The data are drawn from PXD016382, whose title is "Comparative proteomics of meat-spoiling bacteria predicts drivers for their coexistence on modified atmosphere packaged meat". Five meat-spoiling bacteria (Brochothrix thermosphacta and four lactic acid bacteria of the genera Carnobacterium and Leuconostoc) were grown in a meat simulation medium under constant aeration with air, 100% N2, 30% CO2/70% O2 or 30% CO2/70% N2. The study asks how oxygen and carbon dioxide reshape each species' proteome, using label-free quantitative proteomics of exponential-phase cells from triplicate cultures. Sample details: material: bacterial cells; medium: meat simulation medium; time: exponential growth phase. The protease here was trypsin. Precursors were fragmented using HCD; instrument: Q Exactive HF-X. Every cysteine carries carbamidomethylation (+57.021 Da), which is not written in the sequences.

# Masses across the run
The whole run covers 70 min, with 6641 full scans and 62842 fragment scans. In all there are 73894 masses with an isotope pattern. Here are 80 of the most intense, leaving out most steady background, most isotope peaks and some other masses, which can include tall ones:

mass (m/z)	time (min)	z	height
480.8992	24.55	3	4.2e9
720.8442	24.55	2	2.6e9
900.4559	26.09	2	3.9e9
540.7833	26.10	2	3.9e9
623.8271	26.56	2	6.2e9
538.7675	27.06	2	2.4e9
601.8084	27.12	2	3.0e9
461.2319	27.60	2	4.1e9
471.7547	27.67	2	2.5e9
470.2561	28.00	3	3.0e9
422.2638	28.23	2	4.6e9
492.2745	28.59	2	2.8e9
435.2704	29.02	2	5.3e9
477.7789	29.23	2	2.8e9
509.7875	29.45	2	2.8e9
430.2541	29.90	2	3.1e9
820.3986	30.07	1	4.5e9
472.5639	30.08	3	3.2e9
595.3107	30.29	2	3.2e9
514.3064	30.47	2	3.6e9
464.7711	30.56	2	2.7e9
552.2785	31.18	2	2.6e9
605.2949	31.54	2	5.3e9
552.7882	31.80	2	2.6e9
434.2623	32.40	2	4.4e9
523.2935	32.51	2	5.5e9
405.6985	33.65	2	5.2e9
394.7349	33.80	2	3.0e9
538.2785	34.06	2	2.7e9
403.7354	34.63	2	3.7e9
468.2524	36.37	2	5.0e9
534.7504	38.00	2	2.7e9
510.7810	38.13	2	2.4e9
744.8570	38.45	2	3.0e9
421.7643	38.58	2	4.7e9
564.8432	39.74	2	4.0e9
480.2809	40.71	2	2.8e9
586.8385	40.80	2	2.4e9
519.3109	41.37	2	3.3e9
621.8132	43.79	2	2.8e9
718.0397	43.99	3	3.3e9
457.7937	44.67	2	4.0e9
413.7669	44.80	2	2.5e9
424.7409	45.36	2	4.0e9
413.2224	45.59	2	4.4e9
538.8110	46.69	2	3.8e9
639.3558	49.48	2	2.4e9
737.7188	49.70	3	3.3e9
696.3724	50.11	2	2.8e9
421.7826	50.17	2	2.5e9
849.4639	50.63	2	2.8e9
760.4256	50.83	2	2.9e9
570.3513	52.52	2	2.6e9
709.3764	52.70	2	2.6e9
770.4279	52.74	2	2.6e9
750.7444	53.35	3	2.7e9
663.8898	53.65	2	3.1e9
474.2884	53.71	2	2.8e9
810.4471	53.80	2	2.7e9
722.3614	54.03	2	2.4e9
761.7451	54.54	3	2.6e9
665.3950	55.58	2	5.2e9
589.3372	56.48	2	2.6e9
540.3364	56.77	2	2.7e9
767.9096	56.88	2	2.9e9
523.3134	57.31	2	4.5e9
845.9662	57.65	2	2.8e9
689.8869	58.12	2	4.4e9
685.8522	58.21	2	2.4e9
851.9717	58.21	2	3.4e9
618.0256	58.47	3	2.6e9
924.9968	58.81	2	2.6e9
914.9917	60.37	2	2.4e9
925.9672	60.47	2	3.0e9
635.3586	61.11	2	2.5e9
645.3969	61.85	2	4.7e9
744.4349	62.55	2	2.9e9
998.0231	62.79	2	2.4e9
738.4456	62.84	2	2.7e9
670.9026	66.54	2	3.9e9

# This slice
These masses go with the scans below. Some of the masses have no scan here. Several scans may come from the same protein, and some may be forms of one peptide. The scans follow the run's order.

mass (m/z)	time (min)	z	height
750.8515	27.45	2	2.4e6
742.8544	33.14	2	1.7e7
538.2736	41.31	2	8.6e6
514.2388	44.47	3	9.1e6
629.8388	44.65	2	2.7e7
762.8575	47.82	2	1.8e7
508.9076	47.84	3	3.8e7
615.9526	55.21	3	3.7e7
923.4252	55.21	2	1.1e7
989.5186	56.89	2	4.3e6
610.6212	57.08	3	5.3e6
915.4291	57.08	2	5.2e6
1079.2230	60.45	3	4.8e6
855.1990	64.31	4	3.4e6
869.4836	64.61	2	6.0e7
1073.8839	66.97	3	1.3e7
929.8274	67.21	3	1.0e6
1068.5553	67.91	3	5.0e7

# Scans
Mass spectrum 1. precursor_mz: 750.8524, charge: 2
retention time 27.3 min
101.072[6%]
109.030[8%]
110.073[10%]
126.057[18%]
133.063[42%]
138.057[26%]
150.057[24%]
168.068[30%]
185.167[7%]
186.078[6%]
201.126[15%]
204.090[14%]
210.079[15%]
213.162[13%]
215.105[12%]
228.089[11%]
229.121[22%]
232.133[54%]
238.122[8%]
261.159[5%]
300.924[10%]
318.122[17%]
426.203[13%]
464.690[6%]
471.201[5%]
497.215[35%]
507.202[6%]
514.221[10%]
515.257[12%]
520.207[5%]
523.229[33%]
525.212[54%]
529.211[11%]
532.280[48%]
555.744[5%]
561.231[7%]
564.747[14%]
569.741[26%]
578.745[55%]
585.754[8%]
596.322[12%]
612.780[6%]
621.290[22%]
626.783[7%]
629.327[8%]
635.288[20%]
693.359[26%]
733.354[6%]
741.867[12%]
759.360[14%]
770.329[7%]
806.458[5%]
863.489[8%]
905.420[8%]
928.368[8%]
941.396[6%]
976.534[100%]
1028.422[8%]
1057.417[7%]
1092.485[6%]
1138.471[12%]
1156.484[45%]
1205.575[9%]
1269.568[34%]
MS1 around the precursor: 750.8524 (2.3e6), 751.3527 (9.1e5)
ID: VEGM(+15.99)EAHGNSQIVN [0.99]
Protein: Elongation factor G (fusA, A0AAW9K0S9)
Peak labels:
- 133.063: y1
- 232.133: y2
- 229.121: b2
- 770.329: b7
- 941.396: b9
- 471.201: b9++
- 1028.422: b10
- 1156.484: b11
- 578.745: b11++
- 1269.568: b12
- 635.288: b12++
- 215.105: y2-NH3
- 1092.485: b11-CH4SO
- 1138.471: b11-H2O
- 569.741: b11-H2O++
- 1205.575: b12-CH4SO
- 201.126: a2
- 101.072: Imm-Q
- 110.073: Imm-H

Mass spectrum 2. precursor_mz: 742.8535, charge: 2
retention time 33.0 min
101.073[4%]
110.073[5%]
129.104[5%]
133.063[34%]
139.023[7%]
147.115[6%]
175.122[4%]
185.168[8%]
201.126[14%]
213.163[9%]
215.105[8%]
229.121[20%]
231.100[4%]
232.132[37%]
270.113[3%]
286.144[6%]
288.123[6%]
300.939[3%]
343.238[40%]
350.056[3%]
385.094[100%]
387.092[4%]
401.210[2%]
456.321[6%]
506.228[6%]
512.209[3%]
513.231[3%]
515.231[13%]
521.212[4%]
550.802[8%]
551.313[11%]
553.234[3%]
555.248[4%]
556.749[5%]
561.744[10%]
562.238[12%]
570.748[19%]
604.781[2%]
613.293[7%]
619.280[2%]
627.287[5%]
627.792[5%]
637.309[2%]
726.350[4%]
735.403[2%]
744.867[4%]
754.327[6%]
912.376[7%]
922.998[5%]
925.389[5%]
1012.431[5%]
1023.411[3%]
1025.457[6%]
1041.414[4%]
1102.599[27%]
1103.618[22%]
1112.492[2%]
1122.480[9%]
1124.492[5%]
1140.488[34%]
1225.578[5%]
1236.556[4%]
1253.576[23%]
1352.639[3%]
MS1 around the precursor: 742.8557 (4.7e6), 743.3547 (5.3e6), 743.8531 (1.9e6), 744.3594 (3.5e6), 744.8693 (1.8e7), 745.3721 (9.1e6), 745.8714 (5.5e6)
Relative to scan 1, this peptide measures about 16.00 Da lighter. Recurring here: scan 1's b2, y1 and y2. Moved by the same mass, divided by the ion's charge: that scan's b7 to 754.327, b9 to 925.389, b10 to 1012.431, b11 to 1140.488, b11++ to 570.748.
ID: VEGMEAHGNSQIVN [0.99]
Protein: Elongation factor G (fusA, A0AAW9K0S9)
Peak labels:
- 133.063: y1
- 232.132: y2
- 229.121: b2
- 286.144: b3
- 754.327: b7
- 925.389: b9
- 1012.431: b10
- 1140.488: b11
- 570.748: b11++
- 1253.576: b12
- 627.287: b12++
- 1352.639: b13
- 215.105: y2-NH3
- 1122.480: b11-H2O
- 561.744: b11-H2O++
- 562.238: b11-NH3++
- 1236.556: b12-NH3
- 201.126: a2
- 1112.492: a11
- 1225.578: a12
- 101.073: Imm-Q
- 110.073: Imm-H
- 627.792: b12++ isotope

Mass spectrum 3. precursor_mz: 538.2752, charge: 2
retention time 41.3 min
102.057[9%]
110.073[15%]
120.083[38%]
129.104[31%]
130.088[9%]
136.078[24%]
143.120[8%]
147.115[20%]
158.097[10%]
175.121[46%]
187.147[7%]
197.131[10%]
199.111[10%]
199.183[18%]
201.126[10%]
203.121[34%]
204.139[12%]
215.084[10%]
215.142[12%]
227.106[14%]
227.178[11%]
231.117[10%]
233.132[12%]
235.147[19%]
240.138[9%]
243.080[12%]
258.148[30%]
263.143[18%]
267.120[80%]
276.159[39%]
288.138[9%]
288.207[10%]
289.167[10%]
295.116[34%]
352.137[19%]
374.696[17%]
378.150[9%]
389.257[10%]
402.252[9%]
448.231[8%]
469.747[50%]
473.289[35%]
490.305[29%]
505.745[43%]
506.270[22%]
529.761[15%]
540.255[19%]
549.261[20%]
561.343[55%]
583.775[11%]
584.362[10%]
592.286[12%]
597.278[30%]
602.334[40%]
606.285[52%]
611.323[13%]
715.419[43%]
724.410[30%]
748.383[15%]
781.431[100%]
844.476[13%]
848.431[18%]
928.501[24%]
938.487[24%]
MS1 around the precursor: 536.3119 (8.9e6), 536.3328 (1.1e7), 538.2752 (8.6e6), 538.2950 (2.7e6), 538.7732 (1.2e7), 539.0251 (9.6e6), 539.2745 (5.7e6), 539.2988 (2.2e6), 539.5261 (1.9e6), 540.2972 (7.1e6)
ID: M(+15.99)FGYATTLR [0.99]
Protein: Elongation factor G (fusA, A0AAW9K0S9)
Peak labels:
- 175.121: y1
- 288.207: y2
- 389.257: y3
- 490.305: y4
- 561.343: y5
- 724.410: y6
- 781.431: y7
- 928.501: y8
- 295.116: b2
- 352.137: b3
- 158.097: y1-NH3
- 231.117: b2-CH4SO
- 288.138: b3-CH4SO
- 267.120: a2
- 506.270: p-CH4SO++
- 529.761: p-NH3++
- 120.083: Imm-F
- 136.078: Imm-Y

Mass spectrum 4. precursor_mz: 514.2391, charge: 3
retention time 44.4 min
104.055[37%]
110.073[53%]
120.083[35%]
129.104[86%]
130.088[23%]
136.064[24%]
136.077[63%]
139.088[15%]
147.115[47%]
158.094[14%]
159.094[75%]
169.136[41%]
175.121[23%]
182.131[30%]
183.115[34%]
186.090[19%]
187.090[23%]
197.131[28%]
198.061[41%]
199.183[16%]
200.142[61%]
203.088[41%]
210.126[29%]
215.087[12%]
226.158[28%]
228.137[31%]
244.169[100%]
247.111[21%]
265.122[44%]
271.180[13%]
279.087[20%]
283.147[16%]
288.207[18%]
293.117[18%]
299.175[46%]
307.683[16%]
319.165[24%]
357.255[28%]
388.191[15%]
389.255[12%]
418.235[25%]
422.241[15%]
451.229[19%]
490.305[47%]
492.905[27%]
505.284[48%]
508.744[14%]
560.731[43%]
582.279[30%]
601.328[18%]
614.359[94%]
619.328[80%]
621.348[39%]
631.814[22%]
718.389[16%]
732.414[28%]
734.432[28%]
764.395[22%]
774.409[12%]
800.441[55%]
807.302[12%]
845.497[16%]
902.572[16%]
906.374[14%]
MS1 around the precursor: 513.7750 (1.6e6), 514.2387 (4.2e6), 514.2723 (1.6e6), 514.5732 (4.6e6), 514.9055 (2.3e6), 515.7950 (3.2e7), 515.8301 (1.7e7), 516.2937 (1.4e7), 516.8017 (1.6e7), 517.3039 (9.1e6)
ID: MM(+15.99)VFDHYEDLPK [0.50] / M(+15.99)MVFDHYEDLPK [0.45]
Protein: Elongation factor G (fusA, A0AAW9K0S9)
Peak labels under the best match:
- 147.115: y1
- 244.169: y2
- 357.255: y3
- 601.328: y5
- 764.395: y6
- 451.229: y7++
- 508.744: y8++
- 582.279: y9++
- 631.814: y10++
- 279.087: b2
- 129.104: y1-H2O
- 130.088: y1-NH3
- 226.158: y2-H2O
- 215.087: b2-CH4SO
- 492.905: p-CH4SO+++
- 104.055: Imm-M
- 110.073: Imm-H
- 120.083: Imm-F
- 136.077: Imm-Y

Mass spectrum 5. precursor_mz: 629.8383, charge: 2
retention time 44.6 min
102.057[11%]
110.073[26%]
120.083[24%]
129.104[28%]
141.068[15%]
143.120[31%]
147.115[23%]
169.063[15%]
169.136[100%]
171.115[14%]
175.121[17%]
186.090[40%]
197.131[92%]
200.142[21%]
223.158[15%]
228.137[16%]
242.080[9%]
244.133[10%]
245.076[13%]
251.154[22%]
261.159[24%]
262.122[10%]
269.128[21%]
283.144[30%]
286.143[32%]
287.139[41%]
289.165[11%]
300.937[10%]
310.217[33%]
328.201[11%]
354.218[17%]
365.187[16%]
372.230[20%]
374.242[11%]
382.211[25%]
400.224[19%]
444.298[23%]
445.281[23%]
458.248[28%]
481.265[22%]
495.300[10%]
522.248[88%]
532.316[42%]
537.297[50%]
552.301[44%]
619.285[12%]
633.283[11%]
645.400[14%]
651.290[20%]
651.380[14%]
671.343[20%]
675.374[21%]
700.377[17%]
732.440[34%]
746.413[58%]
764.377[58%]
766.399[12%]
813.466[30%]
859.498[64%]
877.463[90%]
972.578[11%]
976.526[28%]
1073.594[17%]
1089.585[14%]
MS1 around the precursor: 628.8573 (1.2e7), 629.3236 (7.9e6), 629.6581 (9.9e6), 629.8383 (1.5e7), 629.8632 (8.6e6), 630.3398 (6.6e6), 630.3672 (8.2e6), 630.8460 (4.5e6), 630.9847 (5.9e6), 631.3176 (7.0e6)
ID: ANPVILEPMM(+15.99)K [0.50] / ANPVILEPM(+15.99)MK [0.45]
Protein: Elongation factor G (fusA, A0AAW9K0S9)
Peak labels under the best match:
- 147.115: y1
- 522.248: y4
- 651.290: y5
- 764.377: y6
- 877.463: y7
- 976.526: y8
- 1073.594: y9
- 537.297: y9++
- 186.090: b2
- 283.144: b3
- 382.211: b4
- 495.300: b5
- 129.104: y1-H2O
- 458.248: y4-CH4SO
- 633.283: y5-H2O
- 700.377: y6-CH4SO
- 813.466: y7-CH4SO
- 169.063: b2-NH3
- 365.187: b4-NH3
- 354.218: a4
- 310.217: PVI internal
- 102.057: Imm-E
Looks chimeric with: ATNILATENALK, 2+, precursor 629.86. Ions: b3 287.139, b4 400.224, y4 445.281, y6 675.374, y7 746.413, y8 859.498, y9 972.578

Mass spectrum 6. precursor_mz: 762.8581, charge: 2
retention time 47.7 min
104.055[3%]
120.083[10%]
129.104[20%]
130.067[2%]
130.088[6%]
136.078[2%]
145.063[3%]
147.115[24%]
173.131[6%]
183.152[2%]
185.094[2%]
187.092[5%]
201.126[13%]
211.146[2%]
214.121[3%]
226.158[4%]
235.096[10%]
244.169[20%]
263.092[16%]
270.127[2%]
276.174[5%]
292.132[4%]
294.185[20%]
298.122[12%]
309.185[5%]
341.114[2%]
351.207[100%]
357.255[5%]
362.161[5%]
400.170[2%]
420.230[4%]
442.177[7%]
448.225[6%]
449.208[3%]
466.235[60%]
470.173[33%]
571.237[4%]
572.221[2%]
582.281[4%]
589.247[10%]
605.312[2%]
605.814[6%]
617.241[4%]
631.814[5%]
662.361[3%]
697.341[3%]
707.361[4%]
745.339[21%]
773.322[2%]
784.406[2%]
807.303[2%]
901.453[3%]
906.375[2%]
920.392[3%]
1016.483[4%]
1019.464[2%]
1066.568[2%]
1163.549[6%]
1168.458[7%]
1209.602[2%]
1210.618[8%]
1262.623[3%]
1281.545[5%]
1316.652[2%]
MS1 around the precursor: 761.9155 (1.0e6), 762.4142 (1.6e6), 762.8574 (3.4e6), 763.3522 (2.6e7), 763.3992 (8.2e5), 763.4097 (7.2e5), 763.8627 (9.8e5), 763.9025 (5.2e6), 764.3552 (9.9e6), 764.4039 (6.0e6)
ID: MMVFDHYEDLPK [0.99]
Protein: Elongation factor G (fusA, A0AAW9K0S9)
Peak labels:
- 147.115: y1
- 244.169: y2
- 357.255: y3
- 901.453: y7
- 1016.483: y8
- 1163.549: y9
- 582.281: y9++
- 1262.623: y10
- 631.814: y10++
- 697.341: y11++
- 263.092: b2
- 362.161: b3
- 1168.458: b9
- 1281.545: b10
- 129.104: y1-H2O
- 130.088: y1-NH3
- 226.158: y2-H2O
- 906.375: b7-H2O
- 235.096: a2
- 104.055: Imm-M
- 120.083: Imm-F
- 136.078: Imm-Y

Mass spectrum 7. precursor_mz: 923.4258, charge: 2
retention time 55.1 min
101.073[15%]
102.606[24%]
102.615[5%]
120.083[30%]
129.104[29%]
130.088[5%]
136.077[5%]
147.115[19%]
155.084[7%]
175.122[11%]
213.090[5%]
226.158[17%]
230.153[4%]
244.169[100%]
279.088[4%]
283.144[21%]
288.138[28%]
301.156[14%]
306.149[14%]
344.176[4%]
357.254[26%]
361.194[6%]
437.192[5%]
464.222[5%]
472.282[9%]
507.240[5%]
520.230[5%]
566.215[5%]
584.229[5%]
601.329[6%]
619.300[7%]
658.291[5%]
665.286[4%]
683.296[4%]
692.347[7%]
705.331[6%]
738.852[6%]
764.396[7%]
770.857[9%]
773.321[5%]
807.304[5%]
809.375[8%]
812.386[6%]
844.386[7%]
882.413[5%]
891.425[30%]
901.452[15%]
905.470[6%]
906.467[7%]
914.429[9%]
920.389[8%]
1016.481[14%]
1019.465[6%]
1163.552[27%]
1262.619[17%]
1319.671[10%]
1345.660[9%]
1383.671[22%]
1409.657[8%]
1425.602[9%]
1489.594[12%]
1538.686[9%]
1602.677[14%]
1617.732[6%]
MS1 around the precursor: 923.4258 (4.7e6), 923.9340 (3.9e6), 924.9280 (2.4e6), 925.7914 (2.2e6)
Relative to scan 6, this peptide measures about 321.14 Da heavier. The peaks in common include that scan's y1, y2, y3, y7, y8, y9 and y10. Moved by the same mass: that scan's b2 to 584.229 (b5 here), b3 to 683.296 (b6 here), b9 to 1489.594 (b12 here), b10 to 1602.677 (b13 here).
ID: GTFMM(+15.99)VFDHYEDLPK [0.99]
Protein: Elongation factor G (fusA, A0AAW9K0S9)
Peak labels:
- 147.115: y1
- 244.169: y2
- 357.254: y3
- 472.282: y4
- 601.329: y5
- 764.396: y6
- 901.452: y7
- 1016.481: y8
- 1163.552: y9
- 1262.619: y10
- 1409.657: y11
- 705.331: y11++
- 770.857: y12++
- 844.386: y13++
- 306.149: b3
- 437.192: b4
- 584.229: b5
- 683.296: b6
- 1489.594: b12
- 1602.677: b13
- 129.104: y1-H2O
- 130.088: y1-NH3
- 226.158: y2-H2O
- 1345.660: y11-CH4SO
- 738.852: y12-CH4SO++
- 812.386: y13-CH4SO++
- 288.138: b3-H2O
- 520.230: b5-CH4SO
- 566.215: b5-H2O
- 619.300: b6-CH4SO
- 665.286: b6-H2O
- 1425.602: b12-CH4SO
- 1538.686: b13-CH4SO
- 891.425: p-CH4SO++
- 279.088: MM(+15.99) internal
- 120.083: Imm-F
- 136.077: Imm-Y

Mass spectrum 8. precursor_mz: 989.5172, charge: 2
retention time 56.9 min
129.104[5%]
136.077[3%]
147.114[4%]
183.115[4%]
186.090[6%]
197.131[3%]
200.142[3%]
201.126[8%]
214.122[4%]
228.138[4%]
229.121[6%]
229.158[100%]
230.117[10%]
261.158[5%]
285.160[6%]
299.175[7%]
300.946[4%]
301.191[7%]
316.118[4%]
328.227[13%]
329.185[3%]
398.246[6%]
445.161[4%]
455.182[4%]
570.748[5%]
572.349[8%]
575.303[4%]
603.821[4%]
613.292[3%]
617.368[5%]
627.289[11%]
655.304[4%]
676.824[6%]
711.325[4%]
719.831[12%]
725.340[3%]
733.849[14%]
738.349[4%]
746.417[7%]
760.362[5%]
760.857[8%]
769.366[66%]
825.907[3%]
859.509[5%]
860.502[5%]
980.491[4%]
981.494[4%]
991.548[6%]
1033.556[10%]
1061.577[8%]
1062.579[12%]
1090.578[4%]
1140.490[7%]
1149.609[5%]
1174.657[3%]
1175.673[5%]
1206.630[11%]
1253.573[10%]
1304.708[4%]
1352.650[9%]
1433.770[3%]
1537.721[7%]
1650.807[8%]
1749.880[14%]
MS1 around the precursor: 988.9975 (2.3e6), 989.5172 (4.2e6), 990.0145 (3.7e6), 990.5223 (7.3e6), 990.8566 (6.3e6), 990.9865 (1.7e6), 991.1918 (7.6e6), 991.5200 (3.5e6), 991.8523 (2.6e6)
Relative to scan 2, this peptide measures about 493.33 Da heavier. Recurring here: scan 2's b2, b11, b11++, b12, b12++ and b13.
ID: VEGMEAHGNSQIVNAIVPL [0.90]
Protein: Elongation factor G (fusA, A0AAW9K0S9)
Peak labels:
- 229.158: y2
- 328.227: y3
- 229.121: b2
- 1140.490: b11
- 570.748: b11++
- 1253.573: b12
- 627.289: b12++
- 1352.650: b13
- 676.824: b13++
- 733.849: b14++
- 1537.721: b15
- 769.366: b15++
- 1650.807: b16
- 825.907: b16++
- 1749.880: b17
- 725.340: b14-NH3++
- 760.362: b15-H2O++
- 760.857: b15-NH3++
- 201.126: a2
- 186.090: NA internal
- 197.131: VP internal
- 214.122: VN internal
- 285.160: VNA internal
- 299.175: NAI internal
- 329.185: SQI internal
- 398.246: IVNA internal

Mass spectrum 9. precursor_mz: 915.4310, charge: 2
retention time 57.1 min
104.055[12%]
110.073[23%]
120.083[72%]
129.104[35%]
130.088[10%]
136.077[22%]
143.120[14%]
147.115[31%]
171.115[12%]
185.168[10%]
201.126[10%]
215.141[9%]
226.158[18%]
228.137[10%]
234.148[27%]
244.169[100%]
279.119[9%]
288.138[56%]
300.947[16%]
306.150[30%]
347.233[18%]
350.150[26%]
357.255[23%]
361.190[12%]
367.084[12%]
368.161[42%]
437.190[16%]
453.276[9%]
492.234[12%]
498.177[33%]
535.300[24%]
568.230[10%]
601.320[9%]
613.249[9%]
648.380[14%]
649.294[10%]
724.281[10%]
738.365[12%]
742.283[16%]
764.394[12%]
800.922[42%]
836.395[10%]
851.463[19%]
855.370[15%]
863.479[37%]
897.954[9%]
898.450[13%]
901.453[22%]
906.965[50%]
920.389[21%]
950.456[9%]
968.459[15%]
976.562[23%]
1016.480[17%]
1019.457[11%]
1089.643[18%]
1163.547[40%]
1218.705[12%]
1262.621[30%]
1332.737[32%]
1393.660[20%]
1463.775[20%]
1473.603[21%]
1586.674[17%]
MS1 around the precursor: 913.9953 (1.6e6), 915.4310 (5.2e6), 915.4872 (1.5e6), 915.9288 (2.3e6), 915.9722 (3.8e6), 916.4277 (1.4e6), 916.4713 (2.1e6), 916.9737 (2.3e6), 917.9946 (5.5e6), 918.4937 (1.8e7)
Against scan 7, the neutral mass is about 15.99 Da lighter. Shared peaks include that scan's y2, y3, y5, y6, y7, y8, y9 and y10. Shifted by that mass, divided by the ion's charge: that scan's b5 to 568.230, b12 to 1473.603, b13 to 1586.674, y11 to 1393.660, y13++ to 836.395.
ID: GTFMMVFDHYEDLPK [0.99]
Protein: Elongation factor G (fusA, A0AAW9K0S9)
Peak labels:
- 147.115: y1
- 244.169: y2
- 357.255: y3
- 601.320: y5
- 764.394: y6
- 901.453: y7
- 1016.480: y8
- 1163.547: y9
- 1262.621: y10
- 1393.660: y11
- 836.395: y13++
- 306.150: b3
- 437.190: b4
- 568.230: b5
- 1473.603: b12
- 1586.674: b13
- 129.104: y1-H2O
- 130.088: y1-NH3
- 226.158: y2-H2O
- 288.138: b3-H2O
- 649.294: b6-H2O
- 279.119: FM internal
- 104.055: Imm-M
- 110.073: Imm-H
- 120.083: Imm-F
- 136.077: Imm-Y
Looks chimeric with: ETHMNELISQLGMLSK, 2+, precursor 915.97. Ions: y2 234.148, y3 347.233, b3 368.161, y5 535.300, b5 613.249, y6 648.380, y8 863.479, b8 968.459, y9 976.562, y10 1089.643, y12 1332.737, y13 1463.775

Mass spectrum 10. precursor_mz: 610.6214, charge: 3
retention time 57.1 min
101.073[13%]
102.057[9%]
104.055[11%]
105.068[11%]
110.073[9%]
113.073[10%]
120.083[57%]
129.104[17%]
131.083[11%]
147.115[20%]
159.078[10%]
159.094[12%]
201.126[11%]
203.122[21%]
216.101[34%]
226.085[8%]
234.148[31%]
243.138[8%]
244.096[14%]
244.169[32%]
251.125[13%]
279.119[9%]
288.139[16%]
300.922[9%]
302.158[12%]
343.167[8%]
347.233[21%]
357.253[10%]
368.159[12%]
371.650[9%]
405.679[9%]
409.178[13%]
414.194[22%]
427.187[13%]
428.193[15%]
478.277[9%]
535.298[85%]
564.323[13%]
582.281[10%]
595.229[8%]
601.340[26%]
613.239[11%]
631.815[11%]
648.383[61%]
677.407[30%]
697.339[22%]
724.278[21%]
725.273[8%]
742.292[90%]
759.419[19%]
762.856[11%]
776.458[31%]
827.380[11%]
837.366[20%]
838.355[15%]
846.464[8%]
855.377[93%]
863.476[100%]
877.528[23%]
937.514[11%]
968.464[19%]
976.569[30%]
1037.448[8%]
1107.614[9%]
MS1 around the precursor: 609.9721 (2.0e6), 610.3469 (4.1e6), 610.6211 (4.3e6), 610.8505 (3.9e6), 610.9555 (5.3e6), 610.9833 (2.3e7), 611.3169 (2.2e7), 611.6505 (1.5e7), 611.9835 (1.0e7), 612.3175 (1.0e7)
The same neutral mass as scan 9, at another charge and at about the same time. The peaks in common include scan 9's y1, y2 and y3.
ID: GTFMMVFDHYEDLPK [0.99]
Protein: Elongation factor G (fusA, A0AAW9K0S9)
Peak labels:
- 147.115: y1
- 244.169: y2
- 357.253: y3
- 582.281: y9++
- 631.815: y10++
- 697.339: y11++
- 762.856: y12++
- 159.078: b2
- 129.104: y1-H2O
- 827.380: y13-H2O++
- 288.139: b3-H2O
- 131.083: a2
- 102.057: Imm-E
- 104.055: Imm-M
- 110.073: Imm-H
- 120.083: Imm-F
Looks chimeric with: ETHMNELISQLGMLSK, 3+, precursor 610.98. Ions: y2 234.148, y3 347.233, b3 368.159, y4 478.277, y5 535.298, y6 648.383, b6 742.292, b7 855.377, y8 863.476, b8 968.464

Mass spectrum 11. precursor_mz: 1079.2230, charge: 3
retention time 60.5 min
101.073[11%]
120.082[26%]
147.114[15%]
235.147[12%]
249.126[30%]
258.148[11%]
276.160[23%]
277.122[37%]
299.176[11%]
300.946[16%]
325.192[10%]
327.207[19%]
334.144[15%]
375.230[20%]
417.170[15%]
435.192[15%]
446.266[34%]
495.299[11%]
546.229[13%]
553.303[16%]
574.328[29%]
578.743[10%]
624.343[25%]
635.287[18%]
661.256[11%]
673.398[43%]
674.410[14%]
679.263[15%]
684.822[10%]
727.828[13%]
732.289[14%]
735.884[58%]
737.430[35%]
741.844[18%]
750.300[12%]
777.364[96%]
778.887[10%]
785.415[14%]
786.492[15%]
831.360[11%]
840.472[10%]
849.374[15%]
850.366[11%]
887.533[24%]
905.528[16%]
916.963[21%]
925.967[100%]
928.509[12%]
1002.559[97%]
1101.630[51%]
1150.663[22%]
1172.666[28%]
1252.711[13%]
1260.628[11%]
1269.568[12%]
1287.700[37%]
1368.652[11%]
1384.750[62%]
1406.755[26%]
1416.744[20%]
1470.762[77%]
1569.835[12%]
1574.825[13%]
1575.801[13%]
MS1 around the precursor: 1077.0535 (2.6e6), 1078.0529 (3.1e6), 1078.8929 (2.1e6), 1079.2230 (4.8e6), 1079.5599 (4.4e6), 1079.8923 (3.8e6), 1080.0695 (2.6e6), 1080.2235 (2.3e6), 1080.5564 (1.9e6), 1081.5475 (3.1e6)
Relative to scan 1, this peptide measures about 1734.96 Da heavier. Recurring here: scan 1's b11++, b12 and b12++.
ID: VEGM(+15.99)EAHGNSQIVNAIVPLANM(+15.99)FGYATTLR [0.90]
Protein: Elongation factor G (fusA, A0AAW9K0S9)
Peak labels:
- 1260.628: y11
- 1470.762: y13
- 735.884: y13++
- 1569.835: y14
- 785.415: y14++
- 578.743: b11++
- 1269.568: b12
- 635.287: b12++
- 684.822: b13++
- 741.844: b14++
- 777.364: b15++
- 1406.755: y13-CH4SO
- 258.148: a3
- 299.176: NAI internal
- 327.207: IVN internal
- 101.073: Imm-Q
- 120.082: Imm-F

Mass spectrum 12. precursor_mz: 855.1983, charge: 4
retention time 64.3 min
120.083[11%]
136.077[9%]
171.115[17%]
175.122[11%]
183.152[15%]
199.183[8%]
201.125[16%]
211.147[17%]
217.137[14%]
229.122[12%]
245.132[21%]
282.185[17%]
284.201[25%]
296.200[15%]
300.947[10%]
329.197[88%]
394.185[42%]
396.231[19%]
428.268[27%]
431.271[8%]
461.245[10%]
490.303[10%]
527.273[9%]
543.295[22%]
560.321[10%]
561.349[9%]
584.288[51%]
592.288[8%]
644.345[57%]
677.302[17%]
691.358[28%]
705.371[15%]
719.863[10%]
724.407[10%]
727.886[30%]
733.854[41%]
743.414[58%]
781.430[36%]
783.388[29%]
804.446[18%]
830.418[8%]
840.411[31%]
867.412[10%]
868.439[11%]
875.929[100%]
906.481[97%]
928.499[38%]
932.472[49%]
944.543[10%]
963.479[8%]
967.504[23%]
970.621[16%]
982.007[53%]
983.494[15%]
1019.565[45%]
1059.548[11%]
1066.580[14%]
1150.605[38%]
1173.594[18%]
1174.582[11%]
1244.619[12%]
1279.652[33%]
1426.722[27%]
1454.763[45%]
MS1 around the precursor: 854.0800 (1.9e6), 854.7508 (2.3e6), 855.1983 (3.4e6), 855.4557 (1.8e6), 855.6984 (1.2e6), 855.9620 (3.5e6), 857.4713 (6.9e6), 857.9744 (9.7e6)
ID: GRVEGMEAHGNSQIVNAIVPLANMFGYATTLR as its M+1 isotope [0.90]
Protein: Elongation factor G (fusA, A0AAW9K0S9)
Peak labels:
- 175.122: y1
- 490.303: y4
- 724.407: y6
- 781.430: y7
- 928.499: y8
- 1059.548: y9
- 1173.594: y10
- 1244.619: y11
- 1454.763: y13
- 727.886: y13++
- 733.854: b14++
- 783.388: b15++
- 840.411: b16++
- 875.929: b17++
- 584.288: b17+++
- 932.472: b18++
- 982.007: b19++
- 867.412: b17-NH3++
- 183.152: PL-CO internal
- 201.125: VE-CO internal
- 211.147: PL internal
- 229.122: VE internal
- 282.185: PLA internal
- 284.201: AIV internal
- 396.231: PLAN internal
- 527.273: PLANM internal
- 120.083: Imm-F
- 136.077: Imm-Y

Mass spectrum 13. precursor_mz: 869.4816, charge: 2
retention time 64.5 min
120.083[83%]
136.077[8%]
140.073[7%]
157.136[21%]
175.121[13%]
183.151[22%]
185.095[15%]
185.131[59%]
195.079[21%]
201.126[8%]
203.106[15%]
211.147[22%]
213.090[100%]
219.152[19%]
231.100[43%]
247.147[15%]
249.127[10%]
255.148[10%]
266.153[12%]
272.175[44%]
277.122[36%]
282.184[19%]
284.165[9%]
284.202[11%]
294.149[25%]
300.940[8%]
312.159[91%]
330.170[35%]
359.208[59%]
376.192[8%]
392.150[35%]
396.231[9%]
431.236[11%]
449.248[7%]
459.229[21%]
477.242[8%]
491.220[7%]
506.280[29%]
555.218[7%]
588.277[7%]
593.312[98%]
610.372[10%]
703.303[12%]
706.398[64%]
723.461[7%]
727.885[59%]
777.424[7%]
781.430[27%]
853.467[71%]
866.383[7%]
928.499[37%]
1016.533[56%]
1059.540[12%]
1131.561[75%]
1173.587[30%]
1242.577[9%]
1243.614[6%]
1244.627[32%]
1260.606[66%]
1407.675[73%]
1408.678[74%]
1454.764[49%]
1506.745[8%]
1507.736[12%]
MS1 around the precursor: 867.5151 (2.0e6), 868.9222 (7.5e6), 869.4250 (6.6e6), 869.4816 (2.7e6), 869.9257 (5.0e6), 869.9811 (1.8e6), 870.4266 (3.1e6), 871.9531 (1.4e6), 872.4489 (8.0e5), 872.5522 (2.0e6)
Compared with scan 3, this peptide measures about 662.41 Da heavier. Recurring here: that scan's y1, y7 and y8.
ID: AIVPLANMFGYATTLR [0.99]
Protein: Elongation factor G (fusA, A0AAW9K0S9)
Peak labels:
- 175.121: y1
- 781.430: y7
- 928.499: y8
- 1059.540: y9
- 1173.587: y10
- 1244.627: y11
- 1454.764: y13
- 727.885: y13++
- 777.424: y14++
- 185.131: b2
- 284.202: b3
- 706.398: y6-H2O
- 157.136: a2
- 282.184: PLA internal
- 396.231: PLAN internal
- 120.083: Imm-F
- 136.077: Imm-Y

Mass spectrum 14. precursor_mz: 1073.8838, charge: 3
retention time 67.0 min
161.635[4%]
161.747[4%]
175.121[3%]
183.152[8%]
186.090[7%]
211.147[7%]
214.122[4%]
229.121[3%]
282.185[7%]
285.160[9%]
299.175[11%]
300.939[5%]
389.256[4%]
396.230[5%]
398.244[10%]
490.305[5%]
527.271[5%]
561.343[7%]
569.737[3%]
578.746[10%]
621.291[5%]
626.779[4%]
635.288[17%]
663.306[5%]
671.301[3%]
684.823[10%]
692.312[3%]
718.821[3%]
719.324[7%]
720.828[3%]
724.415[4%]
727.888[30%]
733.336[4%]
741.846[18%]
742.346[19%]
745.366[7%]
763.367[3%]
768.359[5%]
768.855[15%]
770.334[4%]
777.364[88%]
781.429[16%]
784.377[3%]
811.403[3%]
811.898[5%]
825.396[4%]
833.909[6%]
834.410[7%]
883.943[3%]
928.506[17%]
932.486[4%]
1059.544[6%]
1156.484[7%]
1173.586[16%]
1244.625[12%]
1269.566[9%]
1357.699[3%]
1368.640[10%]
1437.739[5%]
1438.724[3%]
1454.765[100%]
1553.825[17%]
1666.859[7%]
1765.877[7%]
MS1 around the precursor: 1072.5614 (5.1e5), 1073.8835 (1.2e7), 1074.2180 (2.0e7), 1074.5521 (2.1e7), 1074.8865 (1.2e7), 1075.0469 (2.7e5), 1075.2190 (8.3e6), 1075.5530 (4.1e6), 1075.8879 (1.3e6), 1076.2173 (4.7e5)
Compared with scan 11, this peptide measures about 16.02 Da lighter. The peaks in common include scan 11's b11++, b12, b12++, b13++, b14++ and b15++. Shifted by that mass, divided by the ion's charge: that scan's y11 to 1244.625, y13 to 1454.765, y13++ to 727.888, y14 to 1553.825.
ID: VEGM(+15.99)EAHGNSQIVNAIVPLANMFGYATTLR [0.99]
Protein: Elongation factor G (fusA, A0AAW9K0S9)
Peak labels:
- 175.121: y1
- 389.256: y3
- 490.305: y4
- 561.343: y5
- 724.415: y6
- 781.429: y7
- 928.506: y8
- 1059.544: y9
- 1173.586: y10
- 1244.625: y11
- 1357.699: y12
- 1454.765: y13
- 727.888: y13++
- 1553.825: y14
- 229.121: b2
- 1156.484: b11
- 578.746: b11++
- 1269.566: b12
- 635.288: b12++
- 1368.640: b13
- 684.823: b13++
- 741.846: b14++
- 777.364: b15++
- 833.909: b16++
- 1765.877: b17
- 1437.739: y13-NH3
- 569.737: b11-H2O++
- 626.779: b12-NH3++
- 733.336: b14-NH3++
- 768.359: b15-H2O++
- 768.855: b15-NH3++
- 825.396: b16-NH3++
- 183.152: PL-CO internal
- 186.090: NA internal
- 211.147: PL internal
- 214.122: VN internal
- 282.185: PLA internal
- 285.160: VNA internal
- 299.175: NAI internal
- 396.230: PLAN internal
- 398.244: IVNA internal
- 527.271: PLANM internal
- 742.346: b14++ isotope
- 834.410: b16++ isotope

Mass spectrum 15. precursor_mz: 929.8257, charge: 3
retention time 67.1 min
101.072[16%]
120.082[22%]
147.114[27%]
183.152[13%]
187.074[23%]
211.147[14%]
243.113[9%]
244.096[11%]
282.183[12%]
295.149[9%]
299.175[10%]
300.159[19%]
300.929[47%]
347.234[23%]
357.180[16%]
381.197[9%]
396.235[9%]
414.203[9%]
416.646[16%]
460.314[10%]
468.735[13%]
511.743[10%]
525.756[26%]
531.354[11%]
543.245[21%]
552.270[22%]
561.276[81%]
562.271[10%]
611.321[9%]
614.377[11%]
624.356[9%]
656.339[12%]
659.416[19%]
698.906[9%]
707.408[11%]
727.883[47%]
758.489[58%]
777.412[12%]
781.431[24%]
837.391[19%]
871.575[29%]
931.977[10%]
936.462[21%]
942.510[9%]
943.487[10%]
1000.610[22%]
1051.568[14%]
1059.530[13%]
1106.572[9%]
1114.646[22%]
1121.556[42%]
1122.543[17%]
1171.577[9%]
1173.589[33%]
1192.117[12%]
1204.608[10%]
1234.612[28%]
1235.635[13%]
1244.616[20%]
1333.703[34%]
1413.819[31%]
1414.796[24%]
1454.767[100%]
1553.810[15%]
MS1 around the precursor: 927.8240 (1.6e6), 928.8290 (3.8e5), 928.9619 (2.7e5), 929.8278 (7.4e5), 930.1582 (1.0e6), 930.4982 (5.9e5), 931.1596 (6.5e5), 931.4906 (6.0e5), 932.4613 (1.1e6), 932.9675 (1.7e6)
Relative to scan 13, this peptide measures about 1049.51 Da heavier. Shared peaks include that scan's y7, y9, y10, y11, y13, y13++ and y14++. Shifted by that mass: that scan's b2 to 1234.612 (b12 here), b3 to 1333.703 (b13 here).
ID: EAHGNSQIVNAIVPLANMFGYATTLR [0.90]
Protein: Elongation factor G (fusA, A0AAW9K0S9)
Peak labels:
- 781.431: y7
- 1059.530: y9
- 1173.589: y10
- 1244.616: y11
- 1454.767: y13
- 727.883: y13++
- 1553.810: y14
- 777.412: y14++
- 837.391: b8
- 936.462: b9
- 468.735: b9++
- 525.756: b10++
- 1121.556: b11
- 561.276: b11++
- 1234.612: b12
- 1333.703: b13
- 552.270: b11-H2O++
- 183.152: PL-CO internal
- 211.147: PL internal
- 282.183: PLA internal
- 299.175: NAI internal
- 101.072: Imm-Q
- 120.082: Imm-F

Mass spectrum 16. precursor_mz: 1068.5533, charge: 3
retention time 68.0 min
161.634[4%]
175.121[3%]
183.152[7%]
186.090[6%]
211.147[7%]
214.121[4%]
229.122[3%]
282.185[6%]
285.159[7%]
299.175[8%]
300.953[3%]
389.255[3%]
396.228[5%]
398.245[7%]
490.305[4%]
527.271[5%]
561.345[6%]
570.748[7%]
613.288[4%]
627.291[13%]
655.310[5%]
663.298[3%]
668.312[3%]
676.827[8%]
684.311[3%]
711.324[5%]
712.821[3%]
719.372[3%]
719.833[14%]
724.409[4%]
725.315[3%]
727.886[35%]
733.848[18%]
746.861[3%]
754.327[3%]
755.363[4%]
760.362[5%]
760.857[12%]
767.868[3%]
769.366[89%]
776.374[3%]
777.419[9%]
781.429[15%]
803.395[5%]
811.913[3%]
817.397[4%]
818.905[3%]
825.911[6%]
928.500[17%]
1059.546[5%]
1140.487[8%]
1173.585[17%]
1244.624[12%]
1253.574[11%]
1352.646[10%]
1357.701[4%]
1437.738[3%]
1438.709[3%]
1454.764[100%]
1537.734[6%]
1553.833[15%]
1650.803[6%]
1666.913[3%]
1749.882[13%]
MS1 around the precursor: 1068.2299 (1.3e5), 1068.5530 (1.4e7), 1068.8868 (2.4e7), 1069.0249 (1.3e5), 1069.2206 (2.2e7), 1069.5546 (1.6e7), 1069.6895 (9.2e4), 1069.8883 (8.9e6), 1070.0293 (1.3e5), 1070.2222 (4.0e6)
Compared with scan 14, this peptide measures about 15.99 Da lighter. The peaks in common include scan 14's y8, y9, y10, y11, y12, y13, y13++ and y14. Moved by the same mass, divided by the ion's charge: that scan's b11 to 1140.487, b11++ to 570.748, b12 to 1253.574, b12++ to 627.291, b13 to 1352.646.
ID: VEGMEAHGNSQIVNAIVPLANMFGYATTLR [0.99]
Protein: Elongation factor G (fusA, A0AAW9K0S9)
Peak labels:
- 175.121: y1
- 389.255: y3
- 490.305: y4
- 561.345: y5
- 724.409: y6
- 781.429: y7
- 928.500: y8
- 1059.546: y9
- 1173.585: y10
- 1244.624: y11
- 1357.701: y12
- 1454.764: y13
- 727.886: y13++
- 1553.833: y14
- 777.419: y14++
- 1666.913: y15
- 229.122: b2
- 754.327: b7
- 1140.487: b11
- 570.748: b11++
- 1253.574: b12
- 627.291: b12++
- 1352.646: b13
- 676.827: b13++
- 733.848: b14++
- 1537.734: b15
- 769.366: b15++
- 1650.803: b16
- 825.911: b16++
- 1749.882: b17
- 1437.738: y13-NH3
- 719.372: y13-NH3++
- 668.312: b13-NH3++
- 760.362: b15-H2O++
- 760.857: b15-NH3++
- 817.397: b16-NH3++
- 183.152: PL-CO internal
- 186.090: NA internal
- 211.147: PL internal
- 214.121: VN internal
- 282.185: PLA internal
- 285.159: VNA internal
- 299.175: NAI internal
- 396.228: PLAN internal
- 398.245: IVNA internal
- 527.271: PLANM internal

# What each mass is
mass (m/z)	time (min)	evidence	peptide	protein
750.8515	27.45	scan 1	VEGM(+15.99)EAHGNSQIVN	fusA
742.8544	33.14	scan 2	VEGMEAHGNSQIVN	fusA
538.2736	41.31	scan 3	M(+15.99)FGYATTLR	fusA
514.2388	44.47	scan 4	MM(+15.99)VFDHYEDLPK (site uncertain)	fusA
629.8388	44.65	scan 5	ANPVILEPMM(+15.99)K (site uncertain)	fusA
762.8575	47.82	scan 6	MMVFDHYEDLPK	fusA
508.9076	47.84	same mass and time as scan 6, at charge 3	MMVFDHYEDLPK	fusA
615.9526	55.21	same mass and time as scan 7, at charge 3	GTFMM(+15.99)VFDHYEDLPK	fusA
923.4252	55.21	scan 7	GTFMM(+15.99)VFDHYEDLPK	fusA
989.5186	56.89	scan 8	VEGMEAHGNSQIVNAIVPL	fusA
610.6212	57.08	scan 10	GTFMMVFDHYEDLPK	fusA
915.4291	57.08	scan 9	GTFMMVFDHYEDLPK	fusA
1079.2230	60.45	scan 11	VEGM(+15.99)EAHGNSQIVNAIVPLANM(+15.99)FGYATTLR	fusA
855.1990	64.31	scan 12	GRVEGMEAHGNSQIVNAIVPLANMFGYATTLR as its M+1 isotope	fusA
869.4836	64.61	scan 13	AIVPLANMFGYATTLR	fusA
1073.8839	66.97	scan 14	VEGM(+15.99)EAHGNSQIVNAIVPLANMFGYATTLR	fusA
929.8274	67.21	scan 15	EAHGNSQIVNAIVPLANMFGYATTLR	fusA
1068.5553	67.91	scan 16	VEGMEAHGNSQIVNAIVPLANMFGYATTLR	fusA

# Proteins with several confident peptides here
- Scans 1, 2, 3, 4, 5, 6, 7, 8, 9, 10, 11, 12, 13, 14, 15 and 16: 10 peptides of Elongation factor G (fusA, A0AAW9K0S9). These scans cover residues 596-606, 628-659 and 666-680 of its 694 residues.